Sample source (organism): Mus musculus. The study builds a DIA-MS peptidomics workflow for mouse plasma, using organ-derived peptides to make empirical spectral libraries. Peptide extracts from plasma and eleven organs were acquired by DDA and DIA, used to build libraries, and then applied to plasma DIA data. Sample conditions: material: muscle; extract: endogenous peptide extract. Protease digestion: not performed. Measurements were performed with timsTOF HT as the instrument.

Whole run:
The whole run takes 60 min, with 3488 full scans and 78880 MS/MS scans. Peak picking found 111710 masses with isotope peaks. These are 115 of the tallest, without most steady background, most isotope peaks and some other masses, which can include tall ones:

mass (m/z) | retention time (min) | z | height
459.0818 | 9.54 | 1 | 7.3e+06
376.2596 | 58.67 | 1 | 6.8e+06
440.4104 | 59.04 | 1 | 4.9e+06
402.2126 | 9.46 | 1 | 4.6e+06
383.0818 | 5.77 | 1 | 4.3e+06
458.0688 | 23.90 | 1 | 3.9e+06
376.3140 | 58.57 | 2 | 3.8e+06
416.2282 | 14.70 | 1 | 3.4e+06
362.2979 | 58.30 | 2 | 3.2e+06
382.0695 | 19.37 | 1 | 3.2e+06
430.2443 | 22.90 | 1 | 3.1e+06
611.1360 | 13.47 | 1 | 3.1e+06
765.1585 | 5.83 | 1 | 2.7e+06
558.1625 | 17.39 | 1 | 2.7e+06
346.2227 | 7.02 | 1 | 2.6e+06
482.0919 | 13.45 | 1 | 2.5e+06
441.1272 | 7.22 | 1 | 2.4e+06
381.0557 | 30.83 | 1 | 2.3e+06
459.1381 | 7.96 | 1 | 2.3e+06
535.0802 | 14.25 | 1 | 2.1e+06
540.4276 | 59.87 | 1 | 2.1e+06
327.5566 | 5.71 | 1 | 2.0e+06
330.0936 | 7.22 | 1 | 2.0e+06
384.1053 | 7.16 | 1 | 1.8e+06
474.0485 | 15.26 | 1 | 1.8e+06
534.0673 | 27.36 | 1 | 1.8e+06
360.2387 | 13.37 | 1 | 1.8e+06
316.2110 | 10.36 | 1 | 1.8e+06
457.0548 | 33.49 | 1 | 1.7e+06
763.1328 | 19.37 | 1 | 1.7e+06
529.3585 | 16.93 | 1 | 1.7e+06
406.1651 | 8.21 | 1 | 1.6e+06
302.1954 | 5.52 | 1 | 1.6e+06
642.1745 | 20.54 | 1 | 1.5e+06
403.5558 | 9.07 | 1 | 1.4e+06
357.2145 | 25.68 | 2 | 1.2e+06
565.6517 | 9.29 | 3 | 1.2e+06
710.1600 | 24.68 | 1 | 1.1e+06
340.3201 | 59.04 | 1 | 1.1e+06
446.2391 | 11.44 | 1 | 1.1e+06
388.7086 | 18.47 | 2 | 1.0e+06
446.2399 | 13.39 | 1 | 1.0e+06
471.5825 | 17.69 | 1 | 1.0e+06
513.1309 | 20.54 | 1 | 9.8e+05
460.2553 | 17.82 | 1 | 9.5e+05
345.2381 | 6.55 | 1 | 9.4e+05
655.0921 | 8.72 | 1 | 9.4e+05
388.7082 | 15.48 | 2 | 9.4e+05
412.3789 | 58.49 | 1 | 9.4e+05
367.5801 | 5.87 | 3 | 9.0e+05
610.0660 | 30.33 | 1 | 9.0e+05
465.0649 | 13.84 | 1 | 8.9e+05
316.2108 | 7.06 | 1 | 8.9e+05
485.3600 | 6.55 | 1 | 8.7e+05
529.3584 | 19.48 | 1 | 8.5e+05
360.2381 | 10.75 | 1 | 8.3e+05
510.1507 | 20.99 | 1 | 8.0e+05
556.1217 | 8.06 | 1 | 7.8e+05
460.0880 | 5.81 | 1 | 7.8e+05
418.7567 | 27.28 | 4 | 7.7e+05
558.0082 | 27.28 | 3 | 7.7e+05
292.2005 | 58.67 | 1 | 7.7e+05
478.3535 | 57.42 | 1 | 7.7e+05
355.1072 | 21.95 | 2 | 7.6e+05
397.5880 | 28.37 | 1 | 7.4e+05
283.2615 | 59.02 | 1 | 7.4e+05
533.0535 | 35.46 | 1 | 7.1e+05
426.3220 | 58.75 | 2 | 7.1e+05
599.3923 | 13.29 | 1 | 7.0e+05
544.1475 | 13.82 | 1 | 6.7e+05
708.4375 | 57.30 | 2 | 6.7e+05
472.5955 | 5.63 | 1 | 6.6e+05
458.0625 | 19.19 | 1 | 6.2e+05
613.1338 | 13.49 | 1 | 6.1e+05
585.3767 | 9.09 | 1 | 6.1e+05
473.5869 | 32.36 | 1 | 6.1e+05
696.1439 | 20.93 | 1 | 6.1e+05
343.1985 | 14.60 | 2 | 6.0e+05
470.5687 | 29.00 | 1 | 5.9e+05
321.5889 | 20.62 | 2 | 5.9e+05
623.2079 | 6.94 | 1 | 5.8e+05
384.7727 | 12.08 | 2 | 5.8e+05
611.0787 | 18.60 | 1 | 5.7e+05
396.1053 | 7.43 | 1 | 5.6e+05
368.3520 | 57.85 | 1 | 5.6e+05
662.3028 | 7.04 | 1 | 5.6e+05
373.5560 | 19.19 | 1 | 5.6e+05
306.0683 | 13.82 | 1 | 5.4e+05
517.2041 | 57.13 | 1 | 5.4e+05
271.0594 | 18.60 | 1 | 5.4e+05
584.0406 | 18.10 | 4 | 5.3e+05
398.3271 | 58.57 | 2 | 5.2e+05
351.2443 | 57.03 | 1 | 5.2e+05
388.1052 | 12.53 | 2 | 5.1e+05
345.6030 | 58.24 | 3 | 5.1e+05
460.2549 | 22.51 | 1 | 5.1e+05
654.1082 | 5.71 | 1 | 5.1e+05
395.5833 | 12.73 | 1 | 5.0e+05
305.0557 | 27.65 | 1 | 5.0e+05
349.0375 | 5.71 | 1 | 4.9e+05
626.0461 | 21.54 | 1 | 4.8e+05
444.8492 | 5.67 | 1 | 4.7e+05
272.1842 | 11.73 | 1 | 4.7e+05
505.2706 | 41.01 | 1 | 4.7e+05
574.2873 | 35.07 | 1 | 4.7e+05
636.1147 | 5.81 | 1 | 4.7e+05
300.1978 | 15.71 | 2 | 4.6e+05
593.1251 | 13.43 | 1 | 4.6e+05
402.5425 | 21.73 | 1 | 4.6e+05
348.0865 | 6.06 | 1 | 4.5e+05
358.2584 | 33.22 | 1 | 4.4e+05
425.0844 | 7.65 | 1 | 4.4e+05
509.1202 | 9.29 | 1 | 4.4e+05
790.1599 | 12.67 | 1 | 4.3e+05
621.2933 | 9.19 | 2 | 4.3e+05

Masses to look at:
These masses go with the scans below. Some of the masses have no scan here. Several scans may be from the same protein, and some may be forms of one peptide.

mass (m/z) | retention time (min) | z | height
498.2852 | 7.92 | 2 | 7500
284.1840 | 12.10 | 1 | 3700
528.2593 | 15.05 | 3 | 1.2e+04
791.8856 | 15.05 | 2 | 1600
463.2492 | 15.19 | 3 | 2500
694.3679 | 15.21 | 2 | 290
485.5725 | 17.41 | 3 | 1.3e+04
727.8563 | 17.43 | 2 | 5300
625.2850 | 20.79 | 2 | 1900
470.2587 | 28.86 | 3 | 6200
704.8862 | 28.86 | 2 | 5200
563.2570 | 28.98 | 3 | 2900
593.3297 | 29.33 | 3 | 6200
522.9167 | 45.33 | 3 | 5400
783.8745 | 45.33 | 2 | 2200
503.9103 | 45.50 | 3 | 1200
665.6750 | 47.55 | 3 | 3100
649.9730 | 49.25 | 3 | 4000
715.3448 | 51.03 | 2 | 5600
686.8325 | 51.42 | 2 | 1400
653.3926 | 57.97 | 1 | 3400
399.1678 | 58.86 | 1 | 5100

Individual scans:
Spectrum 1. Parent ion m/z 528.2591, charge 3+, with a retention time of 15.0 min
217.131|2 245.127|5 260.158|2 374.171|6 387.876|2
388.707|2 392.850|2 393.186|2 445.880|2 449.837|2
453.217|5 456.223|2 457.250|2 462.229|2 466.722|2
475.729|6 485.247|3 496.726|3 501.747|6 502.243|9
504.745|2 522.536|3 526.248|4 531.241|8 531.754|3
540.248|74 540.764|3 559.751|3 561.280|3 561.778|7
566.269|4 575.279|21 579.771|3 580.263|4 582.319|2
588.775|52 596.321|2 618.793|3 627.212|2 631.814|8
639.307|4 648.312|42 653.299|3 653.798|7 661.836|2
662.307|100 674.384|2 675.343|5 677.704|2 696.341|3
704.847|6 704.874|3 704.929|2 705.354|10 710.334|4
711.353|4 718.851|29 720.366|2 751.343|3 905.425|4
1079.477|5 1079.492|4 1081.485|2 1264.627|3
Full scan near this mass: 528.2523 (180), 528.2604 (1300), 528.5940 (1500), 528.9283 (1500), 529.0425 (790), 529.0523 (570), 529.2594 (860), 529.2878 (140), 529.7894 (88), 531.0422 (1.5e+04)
Suggested sequence: SSPGRHEAQEPFLQ
Chance of being right: 99%
Runners-up: none found
Annotated peaks: y2 +LQ (260.158), y12++ (704.847), b5 (485.247), b7 +HE (751.343), b9++ +AQ (475.729), b10 +E (1079.492), b10++ (540.248), b11++ +P (588.775), b12++ +F (662.307), b13++ +L (718.851), y9-NH3 (1081.485), y9-H2O++ (540.764), y12-NH3++ (696.341), b9-H2O++ (466.722), b10-H2O++ (531.241), b11-H2O++ (579.771), b11-NH3++ (580.263), b12-H2O++ (653.299), b12-NH3++ (653.798), b13-NH3++ (710.334), a5 (457.250), internal PF (245.127), internal EPF (374.171)

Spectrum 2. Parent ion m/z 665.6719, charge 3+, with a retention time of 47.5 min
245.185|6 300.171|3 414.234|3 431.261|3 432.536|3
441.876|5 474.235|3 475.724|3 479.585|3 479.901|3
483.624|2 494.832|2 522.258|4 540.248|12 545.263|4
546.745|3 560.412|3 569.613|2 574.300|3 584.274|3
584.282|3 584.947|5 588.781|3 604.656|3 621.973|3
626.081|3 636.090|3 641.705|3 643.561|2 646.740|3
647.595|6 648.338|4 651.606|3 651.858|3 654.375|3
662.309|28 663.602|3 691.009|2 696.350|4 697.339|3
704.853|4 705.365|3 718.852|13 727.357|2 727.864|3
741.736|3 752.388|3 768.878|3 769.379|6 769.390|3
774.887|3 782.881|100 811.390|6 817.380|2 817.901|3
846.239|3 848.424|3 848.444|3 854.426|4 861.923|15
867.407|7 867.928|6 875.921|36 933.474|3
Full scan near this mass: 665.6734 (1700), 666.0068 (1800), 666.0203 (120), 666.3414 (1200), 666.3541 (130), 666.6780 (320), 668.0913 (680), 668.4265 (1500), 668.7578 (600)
Compared with scan 1, this peptide measures about 412.24 Da heavier. The peaks in common include that scan's b9++, b10++, b11++, b12++ and b13++.
Suggested sequence: SSPGRHEAQEPFLQWLL
Chance of being right: 90%
Runners-up: none found
Annotated peaks: y2 +LL (245.185), y3 +W (431.261), b9++ (475.724), b10++ +E (540.248), b11++ +P (588.781), b12++ +F (662.309), b13++ +L (718.852), b14++ +Q (782.881), b15++ +W (875.921), b15-NH3++ (867.407), internal WL (300.171)

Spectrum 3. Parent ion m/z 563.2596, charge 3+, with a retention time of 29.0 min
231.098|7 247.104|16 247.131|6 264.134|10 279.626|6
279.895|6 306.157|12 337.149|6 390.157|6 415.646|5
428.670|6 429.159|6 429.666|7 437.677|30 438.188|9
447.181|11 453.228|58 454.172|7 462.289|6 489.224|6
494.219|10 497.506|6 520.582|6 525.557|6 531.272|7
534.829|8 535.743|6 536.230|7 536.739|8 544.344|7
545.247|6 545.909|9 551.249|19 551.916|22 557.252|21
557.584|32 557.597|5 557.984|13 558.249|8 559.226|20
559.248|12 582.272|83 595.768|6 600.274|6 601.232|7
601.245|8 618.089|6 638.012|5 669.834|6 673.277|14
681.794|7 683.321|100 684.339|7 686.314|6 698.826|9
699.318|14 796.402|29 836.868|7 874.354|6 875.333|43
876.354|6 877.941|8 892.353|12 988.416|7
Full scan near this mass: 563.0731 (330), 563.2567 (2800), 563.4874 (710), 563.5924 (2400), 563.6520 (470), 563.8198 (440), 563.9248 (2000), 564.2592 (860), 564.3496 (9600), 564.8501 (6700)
Suggested sequence: QYFHNSDLTEFMR
Chance of being right: 99%
Runners-up: none found
Annotated peaks: y2 +MR (306.157), y3 +F (453.228), y4 +E (582.272), y5 +T (683.321), y6 +L (796.402), y11++ (698.826), b7 (892.353), b4-H2O (558.249), b4-NH3 (559.226), b4-H2O++ (279.626), b5-NH3 (673.277), b7-H2O (874.354), b7-NH3 (875.333), b7-H2O++ (437.677), b8-NH3 (988.416), b8-H2O++ (494.219), a2 (264.134), p-H2O+++ (557.252), p-NH3+++ (557.584), internal TE (231.098), internal HNSD (454.172)

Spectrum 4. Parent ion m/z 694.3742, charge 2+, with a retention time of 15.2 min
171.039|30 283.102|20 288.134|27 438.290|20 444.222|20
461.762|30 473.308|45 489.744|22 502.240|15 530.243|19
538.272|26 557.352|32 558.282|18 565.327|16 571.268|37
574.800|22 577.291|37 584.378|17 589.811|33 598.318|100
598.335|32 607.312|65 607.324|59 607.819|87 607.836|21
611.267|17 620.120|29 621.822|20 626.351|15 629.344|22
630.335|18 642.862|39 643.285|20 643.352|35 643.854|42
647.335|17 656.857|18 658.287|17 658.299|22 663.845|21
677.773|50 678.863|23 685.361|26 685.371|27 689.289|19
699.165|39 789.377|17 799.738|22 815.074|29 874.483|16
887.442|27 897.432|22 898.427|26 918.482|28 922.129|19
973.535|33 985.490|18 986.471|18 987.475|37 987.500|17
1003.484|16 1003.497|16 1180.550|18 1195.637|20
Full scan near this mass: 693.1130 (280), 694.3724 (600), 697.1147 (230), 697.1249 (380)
Suggested sequence: GSFTHQASVAKVVG
Chance of being right: 90%
Runners-up: none found
Annotated peaks: y5 (473.308), b5 (530.243), b6 +Q (658.299), b10 (986.471), b12++ +KV (607.324), b13++ +V (656.857), b9-H2O (897.432), b12-H2O (1195.637), b12-H2O++ (598.318), a5 (502.240), p-H2O++ (685.361)

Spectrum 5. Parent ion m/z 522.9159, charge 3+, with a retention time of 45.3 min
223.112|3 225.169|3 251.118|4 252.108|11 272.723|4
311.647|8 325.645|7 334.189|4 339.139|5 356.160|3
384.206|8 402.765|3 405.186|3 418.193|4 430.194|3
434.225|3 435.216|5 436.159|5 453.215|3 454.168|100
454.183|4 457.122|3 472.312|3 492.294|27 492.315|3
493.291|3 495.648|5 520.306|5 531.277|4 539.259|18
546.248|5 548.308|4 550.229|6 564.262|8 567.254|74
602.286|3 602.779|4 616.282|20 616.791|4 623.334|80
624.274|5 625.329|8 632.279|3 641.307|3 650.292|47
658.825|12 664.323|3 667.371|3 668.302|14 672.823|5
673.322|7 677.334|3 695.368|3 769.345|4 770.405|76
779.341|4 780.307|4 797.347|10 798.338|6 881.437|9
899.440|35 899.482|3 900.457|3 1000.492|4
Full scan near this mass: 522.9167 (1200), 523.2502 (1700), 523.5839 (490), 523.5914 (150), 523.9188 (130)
Suggested sequence: HNSDLTEFMRLFG
Chance of being right: 99%
Runners-up: none found
Annotated peaks: y4 (492.294), y5 +M (623.334), y6 +F (770.405), y7 +E (899.440), y8 +T (1000.492), b2 +HN (252.108), b3 +S (339.139), b4 +D (454.168), b5 +L (567.254), b6 +T (668.302), b7 +E (797.347), b10++ +FMR (616.282), b11++ +L (672.823), y7-H2O (881.437), b4-H2O (436.159), b5-NH3 (550.229), b6-H2O (650.292), b6-H2O++ (325.645), b7-H2O (779.341), a5 (539.259), a7 (769.345), internal NSDL (430.194), internal FMR (435.216), internal EFMR (564.262), b11++ isotope (673.322)

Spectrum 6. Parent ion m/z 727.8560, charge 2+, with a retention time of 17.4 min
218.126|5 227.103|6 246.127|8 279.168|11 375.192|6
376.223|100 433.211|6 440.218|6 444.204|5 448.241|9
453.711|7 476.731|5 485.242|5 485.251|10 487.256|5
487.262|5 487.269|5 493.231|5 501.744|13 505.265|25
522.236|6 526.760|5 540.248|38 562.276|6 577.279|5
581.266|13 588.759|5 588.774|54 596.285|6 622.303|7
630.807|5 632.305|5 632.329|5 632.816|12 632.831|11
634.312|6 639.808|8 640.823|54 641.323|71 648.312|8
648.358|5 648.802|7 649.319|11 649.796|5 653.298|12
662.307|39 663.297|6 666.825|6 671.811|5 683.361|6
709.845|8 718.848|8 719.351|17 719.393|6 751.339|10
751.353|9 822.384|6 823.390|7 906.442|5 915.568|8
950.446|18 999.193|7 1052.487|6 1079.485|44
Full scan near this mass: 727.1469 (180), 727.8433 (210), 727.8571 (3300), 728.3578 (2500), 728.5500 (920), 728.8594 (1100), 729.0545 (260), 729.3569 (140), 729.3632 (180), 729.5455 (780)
Compared with scan 1, the neutral mass is about 128.06 Da lighter. Shared peaks include scan 1's b5, b7, b10, b10++, b11++ and b12++. Shifted by that mass, divided by the ion's charge: that scan's y12++ to 640.823 (y11++ here).
Suggested sequence: SSPGRHEAQEPFL
Chance of being right: 99%
Runners-up: none found
Annotated peaks: y2 +FL (279.168), y3 +P (376.223), y4 +E (505.265), y11++ (640.823), b5 (485.251), b6 +H (622.303), b7 +E (751.353), b8 +A (822.384), b9 +Q (950.446), b10 +E (1079.485), b10++ (540.248), b11++ +P (588.774), b12++ +F (662.307), y4-H2O (487.256), y8-H2O++ (476.731), y11-NH3++ (632.305), b12-H2O++ (653.298), p-H2O++ (718.848), p-NH3++ (719.351), internal EP (227.103), internal PGRH (448.241), y11++ isotope (641.323)

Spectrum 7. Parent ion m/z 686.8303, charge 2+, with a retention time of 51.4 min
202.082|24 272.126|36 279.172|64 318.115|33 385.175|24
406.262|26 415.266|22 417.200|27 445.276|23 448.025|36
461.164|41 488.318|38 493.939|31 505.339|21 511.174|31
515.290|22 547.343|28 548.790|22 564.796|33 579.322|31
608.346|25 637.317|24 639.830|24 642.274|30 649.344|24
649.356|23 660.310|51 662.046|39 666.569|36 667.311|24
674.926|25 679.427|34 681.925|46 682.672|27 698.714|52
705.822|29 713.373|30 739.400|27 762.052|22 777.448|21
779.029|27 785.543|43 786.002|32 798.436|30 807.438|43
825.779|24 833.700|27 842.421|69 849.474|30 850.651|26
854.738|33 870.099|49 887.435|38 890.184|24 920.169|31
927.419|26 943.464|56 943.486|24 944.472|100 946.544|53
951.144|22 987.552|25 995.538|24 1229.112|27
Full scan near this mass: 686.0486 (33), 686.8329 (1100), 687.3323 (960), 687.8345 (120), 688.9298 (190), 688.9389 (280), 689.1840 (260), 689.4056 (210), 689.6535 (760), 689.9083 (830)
Suggested sequence: NSDLTEFMRLF
Chance of being right: 90%
Runners-up: none found
Annotated peaks: y2 +LF (279.172), y5 +FMR (713.373), y6 +E (842.421), y7 +T (943.464), b2 +NS (202.082), b6-H2O (642.274)

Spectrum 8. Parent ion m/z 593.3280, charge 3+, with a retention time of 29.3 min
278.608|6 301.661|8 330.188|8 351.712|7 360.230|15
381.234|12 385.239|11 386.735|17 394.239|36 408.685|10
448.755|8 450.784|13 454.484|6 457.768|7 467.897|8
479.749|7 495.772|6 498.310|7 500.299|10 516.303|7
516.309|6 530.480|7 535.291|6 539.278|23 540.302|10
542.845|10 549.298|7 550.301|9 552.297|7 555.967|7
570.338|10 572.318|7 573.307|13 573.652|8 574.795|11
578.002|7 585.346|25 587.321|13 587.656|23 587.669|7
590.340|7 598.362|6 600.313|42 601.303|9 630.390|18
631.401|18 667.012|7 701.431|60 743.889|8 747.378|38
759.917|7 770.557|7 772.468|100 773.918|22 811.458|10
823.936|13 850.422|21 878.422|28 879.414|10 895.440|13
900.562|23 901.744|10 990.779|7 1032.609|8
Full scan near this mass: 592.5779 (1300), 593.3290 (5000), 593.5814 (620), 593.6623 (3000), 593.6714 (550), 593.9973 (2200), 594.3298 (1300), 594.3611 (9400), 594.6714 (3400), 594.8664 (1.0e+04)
Suggested sequence: RVNTEFMKAAARGLTL
Chance of being right: 90%
Runners-up: none found
Annotated peaks: y6 (630.390), y7 +A (701.431), y8 +A (772.468), y8++ (386.735), y9 +K (900.562), y9++ (450.784), y10++ +M (516.303), b5 (600.313), b6 +F (747.378), b7 +M (878.422), b9++ +KA (539.278), b10++ +A (574.795), b15++ (823.936), y4-H2O (385.239), b11-H2O++ (601.303), a5 (572.318), a7 (850.422), p-H2O+++ (587.321), p-NH3+++ (587.656)

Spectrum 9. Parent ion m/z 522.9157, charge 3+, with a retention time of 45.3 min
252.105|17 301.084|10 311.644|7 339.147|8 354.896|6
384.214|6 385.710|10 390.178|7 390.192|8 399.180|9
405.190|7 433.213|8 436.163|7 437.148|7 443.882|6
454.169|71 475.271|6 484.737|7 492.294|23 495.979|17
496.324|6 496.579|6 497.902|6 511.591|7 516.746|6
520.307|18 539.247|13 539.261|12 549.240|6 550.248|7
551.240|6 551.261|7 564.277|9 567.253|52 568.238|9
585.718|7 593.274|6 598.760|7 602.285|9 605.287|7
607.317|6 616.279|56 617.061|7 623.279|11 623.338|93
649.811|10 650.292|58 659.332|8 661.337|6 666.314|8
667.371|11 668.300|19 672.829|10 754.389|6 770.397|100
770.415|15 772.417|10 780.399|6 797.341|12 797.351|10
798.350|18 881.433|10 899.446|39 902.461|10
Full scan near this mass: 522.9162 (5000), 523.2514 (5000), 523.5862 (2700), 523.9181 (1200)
The same precursor as scan 5 and at about the same time. Recurring here: that scan's b6, b7, b10++, b11++, y4, y5, y6 and y7.
Suggested sequence: HNSDLTEFMRLFG
Chance of being right: 99%
Runners-up: none found
Annotated peaks: y4 (492.294), y5 +M (623.338), y6 +F (770.397), y6++ (385.710), y7 +E (899.446), b2 +HN (252.105), b3 +S (339.147), b4 +D (454.169), b5 +L (567.253), b6 +T (668.300), b7 +E (797.341), b7++ (399.180), b10++ +FMR (616.279), b11++ +L (672.829), y4-NH3 (475.271), y7-H2O (881.433), y11-NH3++ (649.811), b4-H2O (436.163), b4-NH3 (437.148), b5-H2O (549.240), b6-H2O (650.292), a5 (539.261)

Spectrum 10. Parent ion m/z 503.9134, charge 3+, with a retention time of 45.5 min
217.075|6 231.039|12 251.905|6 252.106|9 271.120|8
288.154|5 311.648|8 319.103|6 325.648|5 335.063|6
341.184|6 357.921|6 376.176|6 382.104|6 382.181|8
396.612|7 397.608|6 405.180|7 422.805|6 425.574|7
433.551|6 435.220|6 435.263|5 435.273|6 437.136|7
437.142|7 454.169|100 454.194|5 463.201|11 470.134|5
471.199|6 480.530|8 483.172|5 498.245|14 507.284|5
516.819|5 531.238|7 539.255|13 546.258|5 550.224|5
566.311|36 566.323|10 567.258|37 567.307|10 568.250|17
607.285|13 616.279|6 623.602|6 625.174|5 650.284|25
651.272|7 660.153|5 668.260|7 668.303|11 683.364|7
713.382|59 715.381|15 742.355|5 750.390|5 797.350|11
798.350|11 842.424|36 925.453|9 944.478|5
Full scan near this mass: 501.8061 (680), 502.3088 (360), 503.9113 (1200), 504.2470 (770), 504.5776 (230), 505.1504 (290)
Against scan 9, the neutral mass is about 57.01 Da lighter. Shared peaks include that scan's b2, b4, b5, b6, b7 and b10++. Shifted by that mass: scan 9's y6 to 713.382 (y5 here), y7 to 842.424 (y6 here).
Suggested sequence: HNSDLTEFMRLF
Chance of being right: 99%
Runners-up: none found
Annotated peaks: y3 +RLF (435.273), y4 +M (566.311), y5 +F (713.382), y6 +E (842.424), b2 +HN (252.106), b4 +SD (454.169), b5 +L (567.258), b6 +T (668.303), b7 +E (797.350), b10++ +FMR (616.279), y7-H2O (925.453), b4-NH3 (437.142), b5-NH3 (550.224), b6-H2O (650.284), b6-NH3 (651.272), b6-H2O++ (325.648), b10-H2O++ (607.285), a5 (539.255), internal FMR (435.220), b7 isotope (798.350)

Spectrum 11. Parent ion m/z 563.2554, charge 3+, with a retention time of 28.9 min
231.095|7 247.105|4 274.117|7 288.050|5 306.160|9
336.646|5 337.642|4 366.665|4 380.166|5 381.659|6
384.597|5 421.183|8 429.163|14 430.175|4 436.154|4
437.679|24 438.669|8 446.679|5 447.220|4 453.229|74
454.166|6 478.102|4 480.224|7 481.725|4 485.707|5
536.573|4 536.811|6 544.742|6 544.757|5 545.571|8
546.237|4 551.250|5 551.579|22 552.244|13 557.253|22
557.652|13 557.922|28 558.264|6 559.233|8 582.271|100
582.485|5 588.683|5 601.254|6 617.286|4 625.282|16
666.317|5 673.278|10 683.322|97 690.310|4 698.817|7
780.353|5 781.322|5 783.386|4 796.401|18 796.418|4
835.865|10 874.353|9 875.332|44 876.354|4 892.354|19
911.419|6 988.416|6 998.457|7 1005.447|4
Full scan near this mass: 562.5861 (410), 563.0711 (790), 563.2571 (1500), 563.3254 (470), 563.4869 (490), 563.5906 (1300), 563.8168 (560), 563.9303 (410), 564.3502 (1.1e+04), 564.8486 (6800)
The same precursor as scan 3 and at about the same time. Recurring here: scan 3's b7, y2, y3, y4, y5, y6 and y11++.
Suggested sequence: QYFHNSDLTEFMR
Chance of being right: 99%
Runners-up: none found
Annotated peaks: y2 +MR (306.160), y3 +F (453.229), y4 +E (582.271), y5 +T (683.322), y6 +L (796.401), y7 +D (911.419), y8 +S (998.457), y10++ +HN (625.282), y11++ +F (698.817), y12++ +Y (780.353), b5 (690.310), b7 +SD (892.354), b7++ (446.679), b8 +L (1005.447), y7-H2O++ (447.220), b2-H2O (274.117), b3-H2O (421.183), b4-NH3 (559.233), b5-NH3 (673.278), b5-H2O++ (336.646), b6-H2O++ (380.166), b7-H2O (874.353), b7-NH3 (875.332), b7-H2O++ (437.679), b8-NH3 (988.416), b9-H2O++ (544.742), p-H2O+++ (557.253), internal TE (231.095), internal HNSD (454.166)

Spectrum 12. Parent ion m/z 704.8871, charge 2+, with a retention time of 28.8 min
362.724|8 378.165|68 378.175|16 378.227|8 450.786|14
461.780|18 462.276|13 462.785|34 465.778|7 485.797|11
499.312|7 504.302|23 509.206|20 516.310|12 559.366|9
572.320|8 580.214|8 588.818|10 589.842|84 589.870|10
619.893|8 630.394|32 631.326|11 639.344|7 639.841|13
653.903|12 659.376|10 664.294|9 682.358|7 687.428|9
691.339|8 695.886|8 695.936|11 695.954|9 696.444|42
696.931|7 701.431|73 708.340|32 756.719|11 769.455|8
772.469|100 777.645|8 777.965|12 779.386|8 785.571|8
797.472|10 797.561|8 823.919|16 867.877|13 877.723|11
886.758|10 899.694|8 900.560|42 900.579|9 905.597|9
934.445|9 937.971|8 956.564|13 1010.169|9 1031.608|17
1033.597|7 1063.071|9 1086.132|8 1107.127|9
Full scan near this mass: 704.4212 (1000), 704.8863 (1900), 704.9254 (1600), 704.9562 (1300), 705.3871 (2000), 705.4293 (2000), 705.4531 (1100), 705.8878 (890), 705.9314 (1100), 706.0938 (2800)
Against scan 8, the neutral mass is about 369.20 Da lighter. Shared peaks include scan 8's y6, y7, y8, y9, y9++ and y10++. Moved by the same mass, divided by the ion's charge: that scan's b15++ to 639.344 (b12++ here).
Suggested sequence: TEFMKAAARGLTL
Chance of being right: 99%
Runners-up: none found
Annotated peaks: y5 (559.366), y6 +A (630.394), y7 +A (701.431), y8 +A (772.469), y9 +K (900.560), y9++ (450.786), y10 +M (1031.608), y10++ (516.310), y11++ +F (589.842), b3 +TEF (378.165), b4 +M (509.206), b6 +KA (708.340), b7 +A (779.386), b11++ (588.818), b12++ +T (639.344), y8-NH3++ (378.227), p-H2O++ (695.886)

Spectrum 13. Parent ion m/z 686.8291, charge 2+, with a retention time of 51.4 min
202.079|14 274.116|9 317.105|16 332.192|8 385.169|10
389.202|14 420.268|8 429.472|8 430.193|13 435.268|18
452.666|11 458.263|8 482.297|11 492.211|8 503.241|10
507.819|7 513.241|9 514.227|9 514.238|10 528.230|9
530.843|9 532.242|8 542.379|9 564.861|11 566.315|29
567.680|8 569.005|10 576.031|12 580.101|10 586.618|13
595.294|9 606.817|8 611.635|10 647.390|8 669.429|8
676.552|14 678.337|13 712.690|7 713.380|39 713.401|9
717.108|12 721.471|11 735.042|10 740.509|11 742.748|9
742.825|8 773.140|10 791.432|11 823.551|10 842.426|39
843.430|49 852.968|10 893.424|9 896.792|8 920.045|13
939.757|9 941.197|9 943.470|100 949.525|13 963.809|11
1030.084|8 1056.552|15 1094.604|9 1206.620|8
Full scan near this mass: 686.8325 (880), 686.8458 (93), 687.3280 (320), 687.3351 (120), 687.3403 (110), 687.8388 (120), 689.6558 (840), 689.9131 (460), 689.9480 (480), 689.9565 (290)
Same precursor as scan 7 and at about the same time. The peaks in common include that scan's b2, y5, y6 and y7.
Suggested sequence: NSDLTEFMRLF
Chance of being right: 99%
Runners-up: none found
Annotated peaks: y3 +RLF (435.268), y4 +M (566.315), y5 +F (713.380), y6 +E (842.426), y7 +T (943.470), y8 +L (1056.552), b2 +NS (202.079), b3 +D (317.105), b4 +L (430.193), b10-H2O++ (595.294)

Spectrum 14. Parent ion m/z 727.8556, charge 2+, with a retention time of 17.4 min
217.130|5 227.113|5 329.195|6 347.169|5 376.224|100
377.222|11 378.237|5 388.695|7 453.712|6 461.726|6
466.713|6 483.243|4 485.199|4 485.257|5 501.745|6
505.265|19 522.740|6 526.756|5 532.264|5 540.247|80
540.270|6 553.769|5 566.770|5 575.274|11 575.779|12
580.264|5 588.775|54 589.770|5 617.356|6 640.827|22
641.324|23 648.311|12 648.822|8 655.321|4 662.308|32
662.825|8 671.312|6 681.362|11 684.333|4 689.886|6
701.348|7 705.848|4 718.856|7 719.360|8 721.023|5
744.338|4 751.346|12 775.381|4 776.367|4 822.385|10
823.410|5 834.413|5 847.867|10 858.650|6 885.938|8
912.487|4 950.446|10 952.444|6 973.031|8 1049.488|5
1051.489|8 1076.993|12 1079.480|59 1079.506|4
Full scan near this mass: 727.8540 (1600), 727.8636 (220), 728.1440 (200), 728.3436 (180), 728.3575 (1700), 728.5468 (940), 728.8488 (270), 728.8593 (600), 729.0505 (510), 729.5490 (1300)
The same precursor as scan 6 and at about the same time. Shared peaks include scan 6's b9, b10, b10++, b11++, b12++, y3, y4 and y11++.
Suggested sequence: SSPGRHEAQEPFL
Chance of being right: 99%
Runners-up: none found
Annotated peaks: y3 +PFL (376.224), y4 +E (505.265), y11++ (640.827), y12++ +S (684.333), b7 (751.346), b8 +A (822.385), b9 +Q (950.446), b10 +E (1079.480), b10++ (540.247), b11++ +P (588.775), b12++ +F (662.308), y8-H2O (952.444), b9-H2O++ (466.713), b11-NH3++ (580.264), a10 (1051.489), p-H2O++ (718.856), y11++ isotope (641.324), p-H2O++ isotope (719.360)

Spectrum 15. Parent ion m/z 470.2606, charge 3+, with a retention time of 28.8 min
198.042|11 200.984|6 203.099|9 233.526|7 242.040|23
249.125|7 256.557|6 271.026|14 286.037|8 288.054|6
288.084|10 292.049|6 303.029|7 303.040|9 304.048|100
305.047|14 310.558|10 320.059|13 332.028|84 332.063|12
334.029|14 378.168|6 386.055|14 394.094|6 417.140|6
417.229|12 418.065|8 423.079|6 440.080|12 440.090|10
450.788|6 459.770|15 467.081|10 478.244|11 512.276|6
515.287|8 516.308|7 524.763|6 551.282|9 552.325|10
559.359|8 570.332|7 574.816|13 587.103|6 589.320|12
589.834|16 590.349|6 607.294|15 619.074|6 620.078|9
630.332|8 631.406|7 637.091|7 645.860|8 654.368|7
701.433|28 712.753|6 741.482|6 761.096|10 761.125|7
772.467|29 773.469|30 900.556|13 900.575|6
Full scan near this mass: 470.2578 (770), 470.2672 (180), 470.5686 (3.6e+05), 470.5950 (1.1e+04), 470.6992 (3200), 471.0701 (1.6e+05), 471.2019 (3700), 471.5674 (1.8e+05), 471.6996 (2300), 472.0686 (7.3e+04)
Same neutral mass as scan 12, in a different charge state and at about the same time. Recurring here: that scan's b3, y5, y7, y8, y9, y9++, y10++ and y11++.
Suggested sequence: TEFMKAAARGLTL
Chance of being right: 99%
Runners-up: none found
Annotated peaks: y5 (559.359), y7 +AA (701.433), y8 +A (772.467), y9 +K (900.556), y9++ (450.788), y10++ +M (516.308), y11++ +F (589.834), y12++ +E (654.368), b3 +TEF (378.168), b12-H2O++ (630.332)

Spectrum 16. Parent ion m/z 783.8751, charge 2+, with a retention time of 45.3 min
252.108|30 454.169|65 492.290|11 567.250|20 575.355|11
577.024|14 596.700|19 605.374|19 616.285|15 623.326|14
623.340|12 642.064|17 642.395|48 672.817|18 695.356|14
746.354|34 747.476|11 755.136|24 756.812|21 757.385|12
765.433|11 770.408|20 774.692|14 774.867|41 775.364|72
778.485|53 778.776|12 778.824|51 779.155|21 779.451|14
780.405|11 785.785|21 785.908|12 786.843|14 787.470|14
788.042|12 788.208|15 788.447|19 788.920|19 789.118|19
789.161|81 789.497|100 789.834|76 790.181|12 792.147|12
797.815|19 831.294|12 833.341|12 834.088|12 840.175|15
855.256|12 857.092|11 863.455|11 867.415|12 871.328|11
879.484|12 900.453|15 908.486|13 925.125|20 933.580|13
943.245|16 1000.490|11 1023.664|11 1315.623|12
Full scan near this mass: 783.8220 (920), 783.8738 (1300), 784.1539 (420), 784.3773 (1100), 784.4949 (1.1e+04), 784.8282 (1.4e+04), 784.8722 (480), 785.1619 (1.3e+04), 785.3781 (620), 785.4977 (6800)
Same neutral mass as scan 5, in a different charge state and at about the same time. The peaks in common include that scan's b4, b5, b10++, b11++, y4, y5, y6 and y8.
Suggested sequence: HNSDLTEFMRLFG
Chance of being right: 99%
Runners-up: none found
Annotated peaks: y4 (492.290), y5 +M (623.340), y6 +F (770.408), y8 +TE (1000.490), y11 +SDL (1315.623), b2 +HN (252.108), b4 +SD (454.169), b5 +L (567.250), b10++ (616.285), b11++ +L (672.817), b12++ +F (746.354), p-H2O++ (774.867), p-NH3++ (775.364)

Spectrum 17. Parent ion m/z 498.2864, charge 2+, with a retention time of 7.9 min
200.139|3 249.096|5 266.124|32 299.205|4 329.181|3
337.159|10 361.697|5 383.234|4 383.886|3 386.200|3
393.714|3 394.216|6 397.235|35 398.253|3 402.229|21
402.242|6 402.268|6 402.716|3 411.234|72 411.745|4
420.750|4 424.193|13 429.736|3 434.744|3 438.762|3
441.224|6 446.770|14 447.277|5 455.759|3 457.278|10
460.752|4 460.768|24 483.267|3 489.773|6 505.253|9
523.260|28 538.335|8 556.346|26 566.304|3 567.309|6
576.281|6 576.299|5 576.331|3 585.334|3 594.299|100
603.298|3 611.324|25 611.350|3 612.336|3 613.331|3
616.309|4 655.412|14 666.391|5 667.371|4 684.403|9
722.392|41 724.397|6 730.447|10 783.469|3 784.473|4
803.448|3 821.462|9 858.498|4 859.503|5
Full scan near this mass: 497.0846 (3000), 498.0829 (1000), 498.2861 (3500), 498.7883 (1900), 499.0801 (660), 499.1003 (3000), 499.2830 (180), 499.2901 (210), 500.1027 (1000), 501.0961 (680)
Compared with scan 4, the neutral mass is about 392.18 Da lighter. Shifted by that mass, divided by the ion's charge: that scan's b6 to 266.124 (b2 here), b10 to 594.299 (b6 here), b12++ to 411.234 (b8++ here), b13++ to 460.768 (b9++ here).
Suggested sequence: HQASVAKVVG
Chance of being right: 99%
Runners-up: none found
Annotated peaks: y4 (402.268), y8 (730.447), y9 +Q (858.498), b2 +HQ (266.124), b3 +A (337.159), b4 +S (424.193), b5 +V (523.260), b6 +A (594.299), b7 +K (722.392), b7++ (361.697), b8 +V (821.462), b8++ (411.234), b9++ +V (460.768), y9-H2O++ (420.750), b2-NH3 (249.096), b5-H2O (505.253), b6-H2O (576.281), b8-H2O (803.448), b8-H2O++ (402.229), b8-NH3++ (402.716), a6 (566.304), p-NH3++ (489.773), internal AK (200.139), internal VAK (299.205), internal ASVA (329.181), internal QASV (386.200), y9 isotope (859.503)

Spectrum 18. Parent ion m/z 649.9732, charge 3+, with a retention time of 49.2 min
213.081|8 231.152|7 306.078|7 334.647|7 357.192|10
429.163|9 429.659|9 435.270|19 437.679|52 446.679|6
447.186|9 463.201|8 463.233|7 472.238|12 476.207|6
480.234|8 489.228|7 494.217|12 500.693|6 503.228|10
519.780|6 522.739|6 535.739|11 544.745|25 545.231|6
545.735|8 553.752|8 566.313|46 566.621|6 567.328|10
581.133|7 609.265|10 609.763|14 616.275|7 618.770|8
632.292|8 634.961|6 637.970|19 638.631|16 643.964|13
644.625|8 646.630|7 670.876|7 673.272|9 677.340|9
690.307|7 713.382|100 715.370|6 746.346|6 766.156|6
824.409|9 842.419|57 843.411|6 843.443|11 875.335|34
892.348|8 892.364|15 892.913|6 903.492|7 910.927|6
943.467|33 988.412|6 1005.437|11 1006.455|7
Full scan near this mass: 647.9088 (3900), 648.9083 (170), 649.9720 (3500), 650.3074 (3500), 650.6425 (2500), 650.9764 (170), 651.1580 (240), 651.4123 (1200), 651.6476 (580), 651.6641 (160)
Compared with scan 3, the neutral mass is about 260.14 Da heavier. The peaks in common include scan 3's b7. Moved by the same mass: that scan's y3 to 713.382 (y5 here), y4 to 842.419 (y6 here), y5 to 943.467 (y7 here).
Suggested sequence: QYFHNSDLTEFMRLF
Chance of being right: 99%
Runners-up: none found
Annotated peaks: y3 +RLF (435.270), y4 +M (566.313), y5 +F (713.382), y5++ (357.192), y6 +E (842.419), y7 +T (943.467), y7++ (472.238), b5 (690.307), b7 +SD (892.364), b7++ (446.679), b8 +L (1005.437), b8++ (503.228), b9++ +T (553.752), y6-H2O (824.409), y7-H2O++ (463.233), y8-H2O++ (519.780), y12-H2O++ (746.346), b5-NH3 (673.272), b7-NH3 (875.335), b7-H2O++ (437.679), b8-NH3 (988.412), b8-H2O++ (494.217), b9-H2O++ (544.745), b9-NH3++ (545.231), b10-H2O++ (609.265), b10-NH3++ (609.763), p-H2O+++ (643.964), b9-NH3++ isotope (545.735)

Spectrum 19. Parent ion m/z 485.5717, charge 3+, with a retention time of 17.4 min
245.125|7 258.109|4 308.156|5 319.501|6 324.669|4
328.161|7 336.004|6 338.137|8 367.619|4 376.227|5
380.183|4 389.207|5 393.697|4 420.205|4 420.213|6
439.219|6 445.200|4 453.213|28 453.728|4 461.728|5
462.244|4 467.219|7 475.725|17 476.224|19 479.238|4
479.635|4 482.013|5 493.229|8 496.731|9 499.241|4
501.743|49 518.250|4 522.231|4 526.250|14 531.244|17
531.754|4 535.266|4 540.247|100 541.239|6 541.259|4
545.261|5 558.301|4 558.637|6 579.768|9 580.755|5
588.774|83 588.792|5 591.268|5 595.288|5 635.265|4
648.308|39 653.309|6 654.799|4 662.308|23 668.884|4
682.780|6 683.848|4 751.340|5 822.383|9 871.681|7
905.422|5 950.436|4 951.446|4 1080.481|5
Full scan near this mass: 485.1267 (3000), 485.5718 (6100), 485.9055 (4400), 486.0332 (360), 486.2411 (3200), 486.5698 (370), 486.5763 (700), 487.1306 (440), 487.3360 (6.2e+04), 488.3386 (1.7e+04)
The same neutral mass as scan 14, in a different charge state and at about the same time. The peaks in common include scan 14's b7, b8, b9, b10++, b11++, b12++ and y3.
Suggested sequence: SSPGRHEAQEPFL
Chance of being right: 99%
Runners-up: none found
Annotated peaks: y3 +PFL (376.227), b7 (751.340), b8 +A (822.383), b9 +Q (950.436), b9++ (475.725), b10++ +E (540.247), b11++ +P (588.774), b12++ +F (662.308), b10-H2O++ (531.244), b11-H2O++ (579.768), b12-H2O++ (653.309), internal QE (258.109), b9++ isotope (476.224), b9 isotope (951.446)

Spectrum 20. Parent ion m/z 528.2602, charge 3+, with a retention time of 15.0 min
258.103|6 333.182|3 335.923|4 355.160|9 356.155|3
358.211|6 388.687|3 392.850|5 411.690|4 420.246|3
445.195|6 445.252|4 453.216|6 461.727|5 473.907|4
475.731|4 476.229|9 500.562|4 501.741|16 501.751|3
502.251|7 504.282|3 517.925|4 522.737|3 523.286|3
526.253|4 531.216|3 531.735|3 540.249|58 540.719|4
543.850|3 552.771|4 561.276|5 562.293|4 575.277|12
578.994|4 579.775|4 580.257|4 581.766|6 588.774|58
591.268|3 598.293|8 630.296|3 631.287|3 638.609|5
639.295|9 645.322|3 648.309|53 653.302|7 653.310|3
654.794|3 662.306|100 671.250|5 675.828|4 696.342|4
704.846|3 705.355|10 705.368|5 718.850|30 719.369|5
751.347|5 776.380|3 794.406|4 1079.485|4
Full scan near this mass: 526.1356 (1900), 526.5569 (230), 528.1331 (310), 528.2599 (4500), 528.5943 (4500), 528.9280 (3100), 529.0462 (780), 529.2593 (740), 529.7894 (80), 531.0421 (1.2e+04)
The same precursor as scan 1 and at about the same time. Shared peaks include scan 1's b7, b9++, b10, b10++, b11++, b12++, b13++ and y12++.
Suggested sequence: SSPGRHEAQEPFLQ
Chance of being right: 99%
Runners-up: none found
Annotated peaks: y4 (504.282), y12++ (704.846), b7 (751.347), b9++ +AQ (475.731), b10 +E (1079.485), b10++ (540.249), b11++ +P (588.774), b12++ +F (662.306), b13++ +L (718.850), y12-NH3++ (696.342), b10-NH3++ (531.735), b11-NH3++ (580.257), b12-H2O++ (653.302), internal QEP (355.160), internal PFL (358.211)

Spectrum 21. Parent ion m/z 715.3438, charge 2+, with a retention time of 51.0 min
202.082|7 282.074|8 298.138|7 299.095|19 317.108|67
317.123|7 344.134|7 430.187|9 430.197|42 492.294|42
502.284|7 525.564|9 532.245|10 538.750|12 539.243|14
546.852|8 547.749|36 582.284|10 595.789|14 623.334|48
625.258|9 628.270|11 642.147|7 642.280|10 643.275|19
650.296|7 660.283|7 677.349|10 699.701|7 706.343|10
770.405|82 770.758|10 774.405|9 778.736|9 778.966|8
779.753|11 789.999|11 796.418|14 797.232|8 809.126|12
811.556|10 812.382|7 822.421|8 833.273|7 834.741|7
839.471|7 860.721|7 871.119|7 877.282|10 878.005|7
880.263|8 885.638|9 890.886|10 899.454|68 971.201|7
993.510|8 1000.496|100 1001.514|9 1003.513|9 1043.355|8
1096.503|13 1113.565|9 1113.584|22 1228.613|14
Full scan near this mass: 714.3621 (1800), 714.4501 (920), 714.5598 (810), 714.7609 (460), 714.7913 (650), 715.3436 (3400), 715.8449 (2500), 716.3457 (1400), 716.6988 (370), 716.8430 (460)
Against scan 7, this peptide measures about 57.03 Da heavier. Recurring here: that scan's b2. Shifted by that mass: that scan's y5 to 770.405 (y6 here), y6 to 899.454 (y7 here), y7 to 1000.496 (y8 here).
Suggested sequence: NSDLTEFMRLFG
Chance of being right: 99%
Runners-up: none found
Annotated peaks: y4 (492.294), y5 +M (623.334), y6 +F (770.405), y7 +E (899.454), y8 +T (1000.496), y9 +L (1113.584), y10 +D (1228.613), b2 +NS (202.082), b3 +D (317.108), b4 +L (430.197), b6 +TE (660.283), b9++ +FMR (547.749), b3-H2O (299.095), b6-H2O (642.280), b9-H2O++ (538.750), b9-NH3++ (539.243), b10-NH3++ (595.789), p-H2O++ (706.343)

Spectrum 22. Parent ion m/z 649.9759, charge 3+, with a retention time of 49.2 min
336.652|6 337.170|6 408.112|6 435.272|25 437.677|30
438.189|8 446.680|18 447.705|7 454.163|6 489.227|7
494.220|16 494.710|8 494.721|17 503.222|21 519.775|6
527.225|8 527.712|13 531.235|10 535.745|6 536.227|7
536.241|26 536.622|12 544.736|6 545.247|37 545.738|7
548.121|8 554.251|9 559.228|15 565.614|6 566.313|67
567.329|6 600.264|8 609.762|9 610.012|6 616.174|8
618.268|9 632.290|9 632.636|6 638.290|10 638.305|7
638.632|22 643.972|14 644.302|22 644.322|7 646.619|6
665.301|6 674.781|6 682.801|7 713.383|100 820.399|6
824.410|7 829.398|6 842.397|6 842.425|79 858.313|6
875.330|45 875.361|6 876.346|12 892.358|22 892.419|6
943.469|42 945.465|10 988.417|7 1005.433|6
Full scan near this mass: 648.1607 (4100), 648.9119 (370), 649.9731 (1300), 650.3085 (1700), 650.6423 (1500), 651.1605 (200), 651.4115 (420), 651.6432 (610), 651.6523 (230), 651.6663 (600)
The same precursor as scan 18 and at about the same time. Shared peaks include scan 18's b7++, b8, b8++, y3, y4, y5, y6 and y7.
Suggested sequence: QYFHNSDLTEFMRLF
Chance of being right: 90%
Runners-up: none found
Annotated peaks: y3 +RLF (435.272), y4 +M (566.313), y5 +F (713.383), y6 +E (842.425), y7 +T (943.469), b7 (892.358), b7++ (446.680), b8 +L (1005.433), b8++ (503.222), b10++ +TE (618.268), y6-H2O (824.410), y8-H2O++ (519.775), b4-NH3 (559.228), b5-H2O++ (336.652), b7-NH3 (875.330), b7-H2O++ (437.677), b8-NH3 (988.417), b8-H2O++ (494.220), b8-NH3++ (494.710), b9-H2O++ (544.736), b10-NH3++ (609.762), b11-H2O++ (682.801), p-H2O+++ (643.972), p-NH3+++ (644.302), b8-H2O++ isotope (494.721)

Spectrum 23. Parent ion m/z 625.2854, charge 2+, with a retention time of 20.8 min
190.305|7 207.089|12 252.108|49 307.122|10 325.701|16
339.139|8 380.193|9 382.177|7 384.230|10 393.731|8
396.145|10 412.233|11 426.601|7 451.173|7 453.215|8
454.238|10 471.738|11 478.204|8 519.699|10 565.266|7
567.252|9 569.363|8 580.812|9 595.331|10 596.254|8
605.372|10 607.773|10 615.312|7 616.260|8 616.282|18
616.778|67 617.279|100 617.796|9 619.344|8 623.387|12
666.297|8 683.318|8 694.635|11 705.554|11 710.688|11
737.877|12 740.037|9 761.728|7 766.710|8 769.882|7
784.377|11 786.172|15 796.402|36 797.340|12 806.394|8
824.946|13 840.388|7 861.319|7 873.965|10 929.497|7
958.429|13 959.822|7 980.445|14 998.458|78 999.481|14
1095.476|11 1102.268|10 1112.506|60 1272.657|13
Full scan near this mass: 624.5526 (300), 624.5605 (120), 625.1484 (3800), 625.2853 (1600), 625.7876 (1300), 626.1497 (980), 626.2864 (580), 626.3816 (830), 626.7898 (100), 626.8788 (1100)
Compared with scan 10, the neutral mass is about 260.16 Da lighter. Recurring here: scan 10's b2, b5 and b7.
Suggested sequence: HNSDLTEFMR
Chance of being right: 99%
Runners-up: none found
Annotated peaks: y5 (683.318), y6 +L (796.402), y8 +SD (998.458), y9 +N (1112.506), b2 +HN (252.108), b3 +S (339.139), b5 +DL (567.252), b7 +TE (797.340), y5-NH3 (666.297), y8-H2O (980.445), y9-NH3 (1095.476), p-H2O++ (616.282), p-NH3++ (616.778), p-NH3++ isotope (617.279)

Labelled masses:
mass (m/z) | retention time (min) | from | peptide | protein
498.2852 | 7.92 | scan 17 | HQASVAKVVG | Tpp1
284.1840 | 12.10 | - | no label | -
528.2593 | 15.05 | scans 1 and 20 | SSPGRHEAQEPFLQ | Tpp1
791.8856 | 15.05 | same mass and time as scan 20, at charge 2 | SSPGRHEAQEPFLQ | Tpp1
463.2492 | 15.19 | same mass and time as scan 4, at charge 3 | GSFTHQASVAKVVG | Tpp1
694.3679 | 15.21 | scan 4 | GSFTHQASVAKVVG | Tpp1
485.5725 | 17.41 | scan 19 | SSPGRHEAQEPFL | Tpp1
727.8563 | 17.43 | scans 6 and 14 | SSPGRHEAQEPFL | Tpp1
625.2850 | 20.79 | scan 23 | HNSDLTEFMR | Tpp1
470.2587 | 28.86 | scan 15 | TEFMKAAARGLTL | Tpp1
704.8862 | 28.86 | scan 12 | TEFMKAAARGLTL | Tpp1
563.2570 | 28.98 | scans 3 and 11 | QYFHNSDLTEFMR | Tpp1
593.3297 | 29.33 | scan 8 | RVNTEFMKAAARGLTL | Tpp1
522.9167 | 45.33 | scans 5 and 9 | HNSDLTEFMRLFG | Tpp1
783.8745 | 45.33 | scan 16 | HNSDLTEFMRLFG | Tpp1
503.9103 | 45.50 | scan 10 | HNSDLTEFMRLF | Tpp1
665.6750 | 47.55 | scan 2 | SSPGRHEAQEPFLQWLL | Tpp1
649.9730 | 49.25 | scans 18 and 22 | QYFHNSDLTEFMRLF | Tpp1
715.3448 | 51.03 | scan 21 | NSDLTEFMRLFG | Tpp1
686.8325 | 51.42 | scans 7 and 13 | NSDLTEFMRLF | Tpp1
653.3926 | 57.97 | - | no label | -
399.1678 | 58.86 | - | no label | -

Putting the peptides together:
- Scans 1, 2, 3, 4, 5, 6, 7, 8, 9, 10, 11, 12, 13, 14, 15, 16, 17, 18, 19, 20, 21, 22 and 23: 14 peptides of Tripeptidyl-peptidase 1 (Tpp1, O89023). These scans cover residues 232-261, 292-308 and 338-353 of its 562 residues.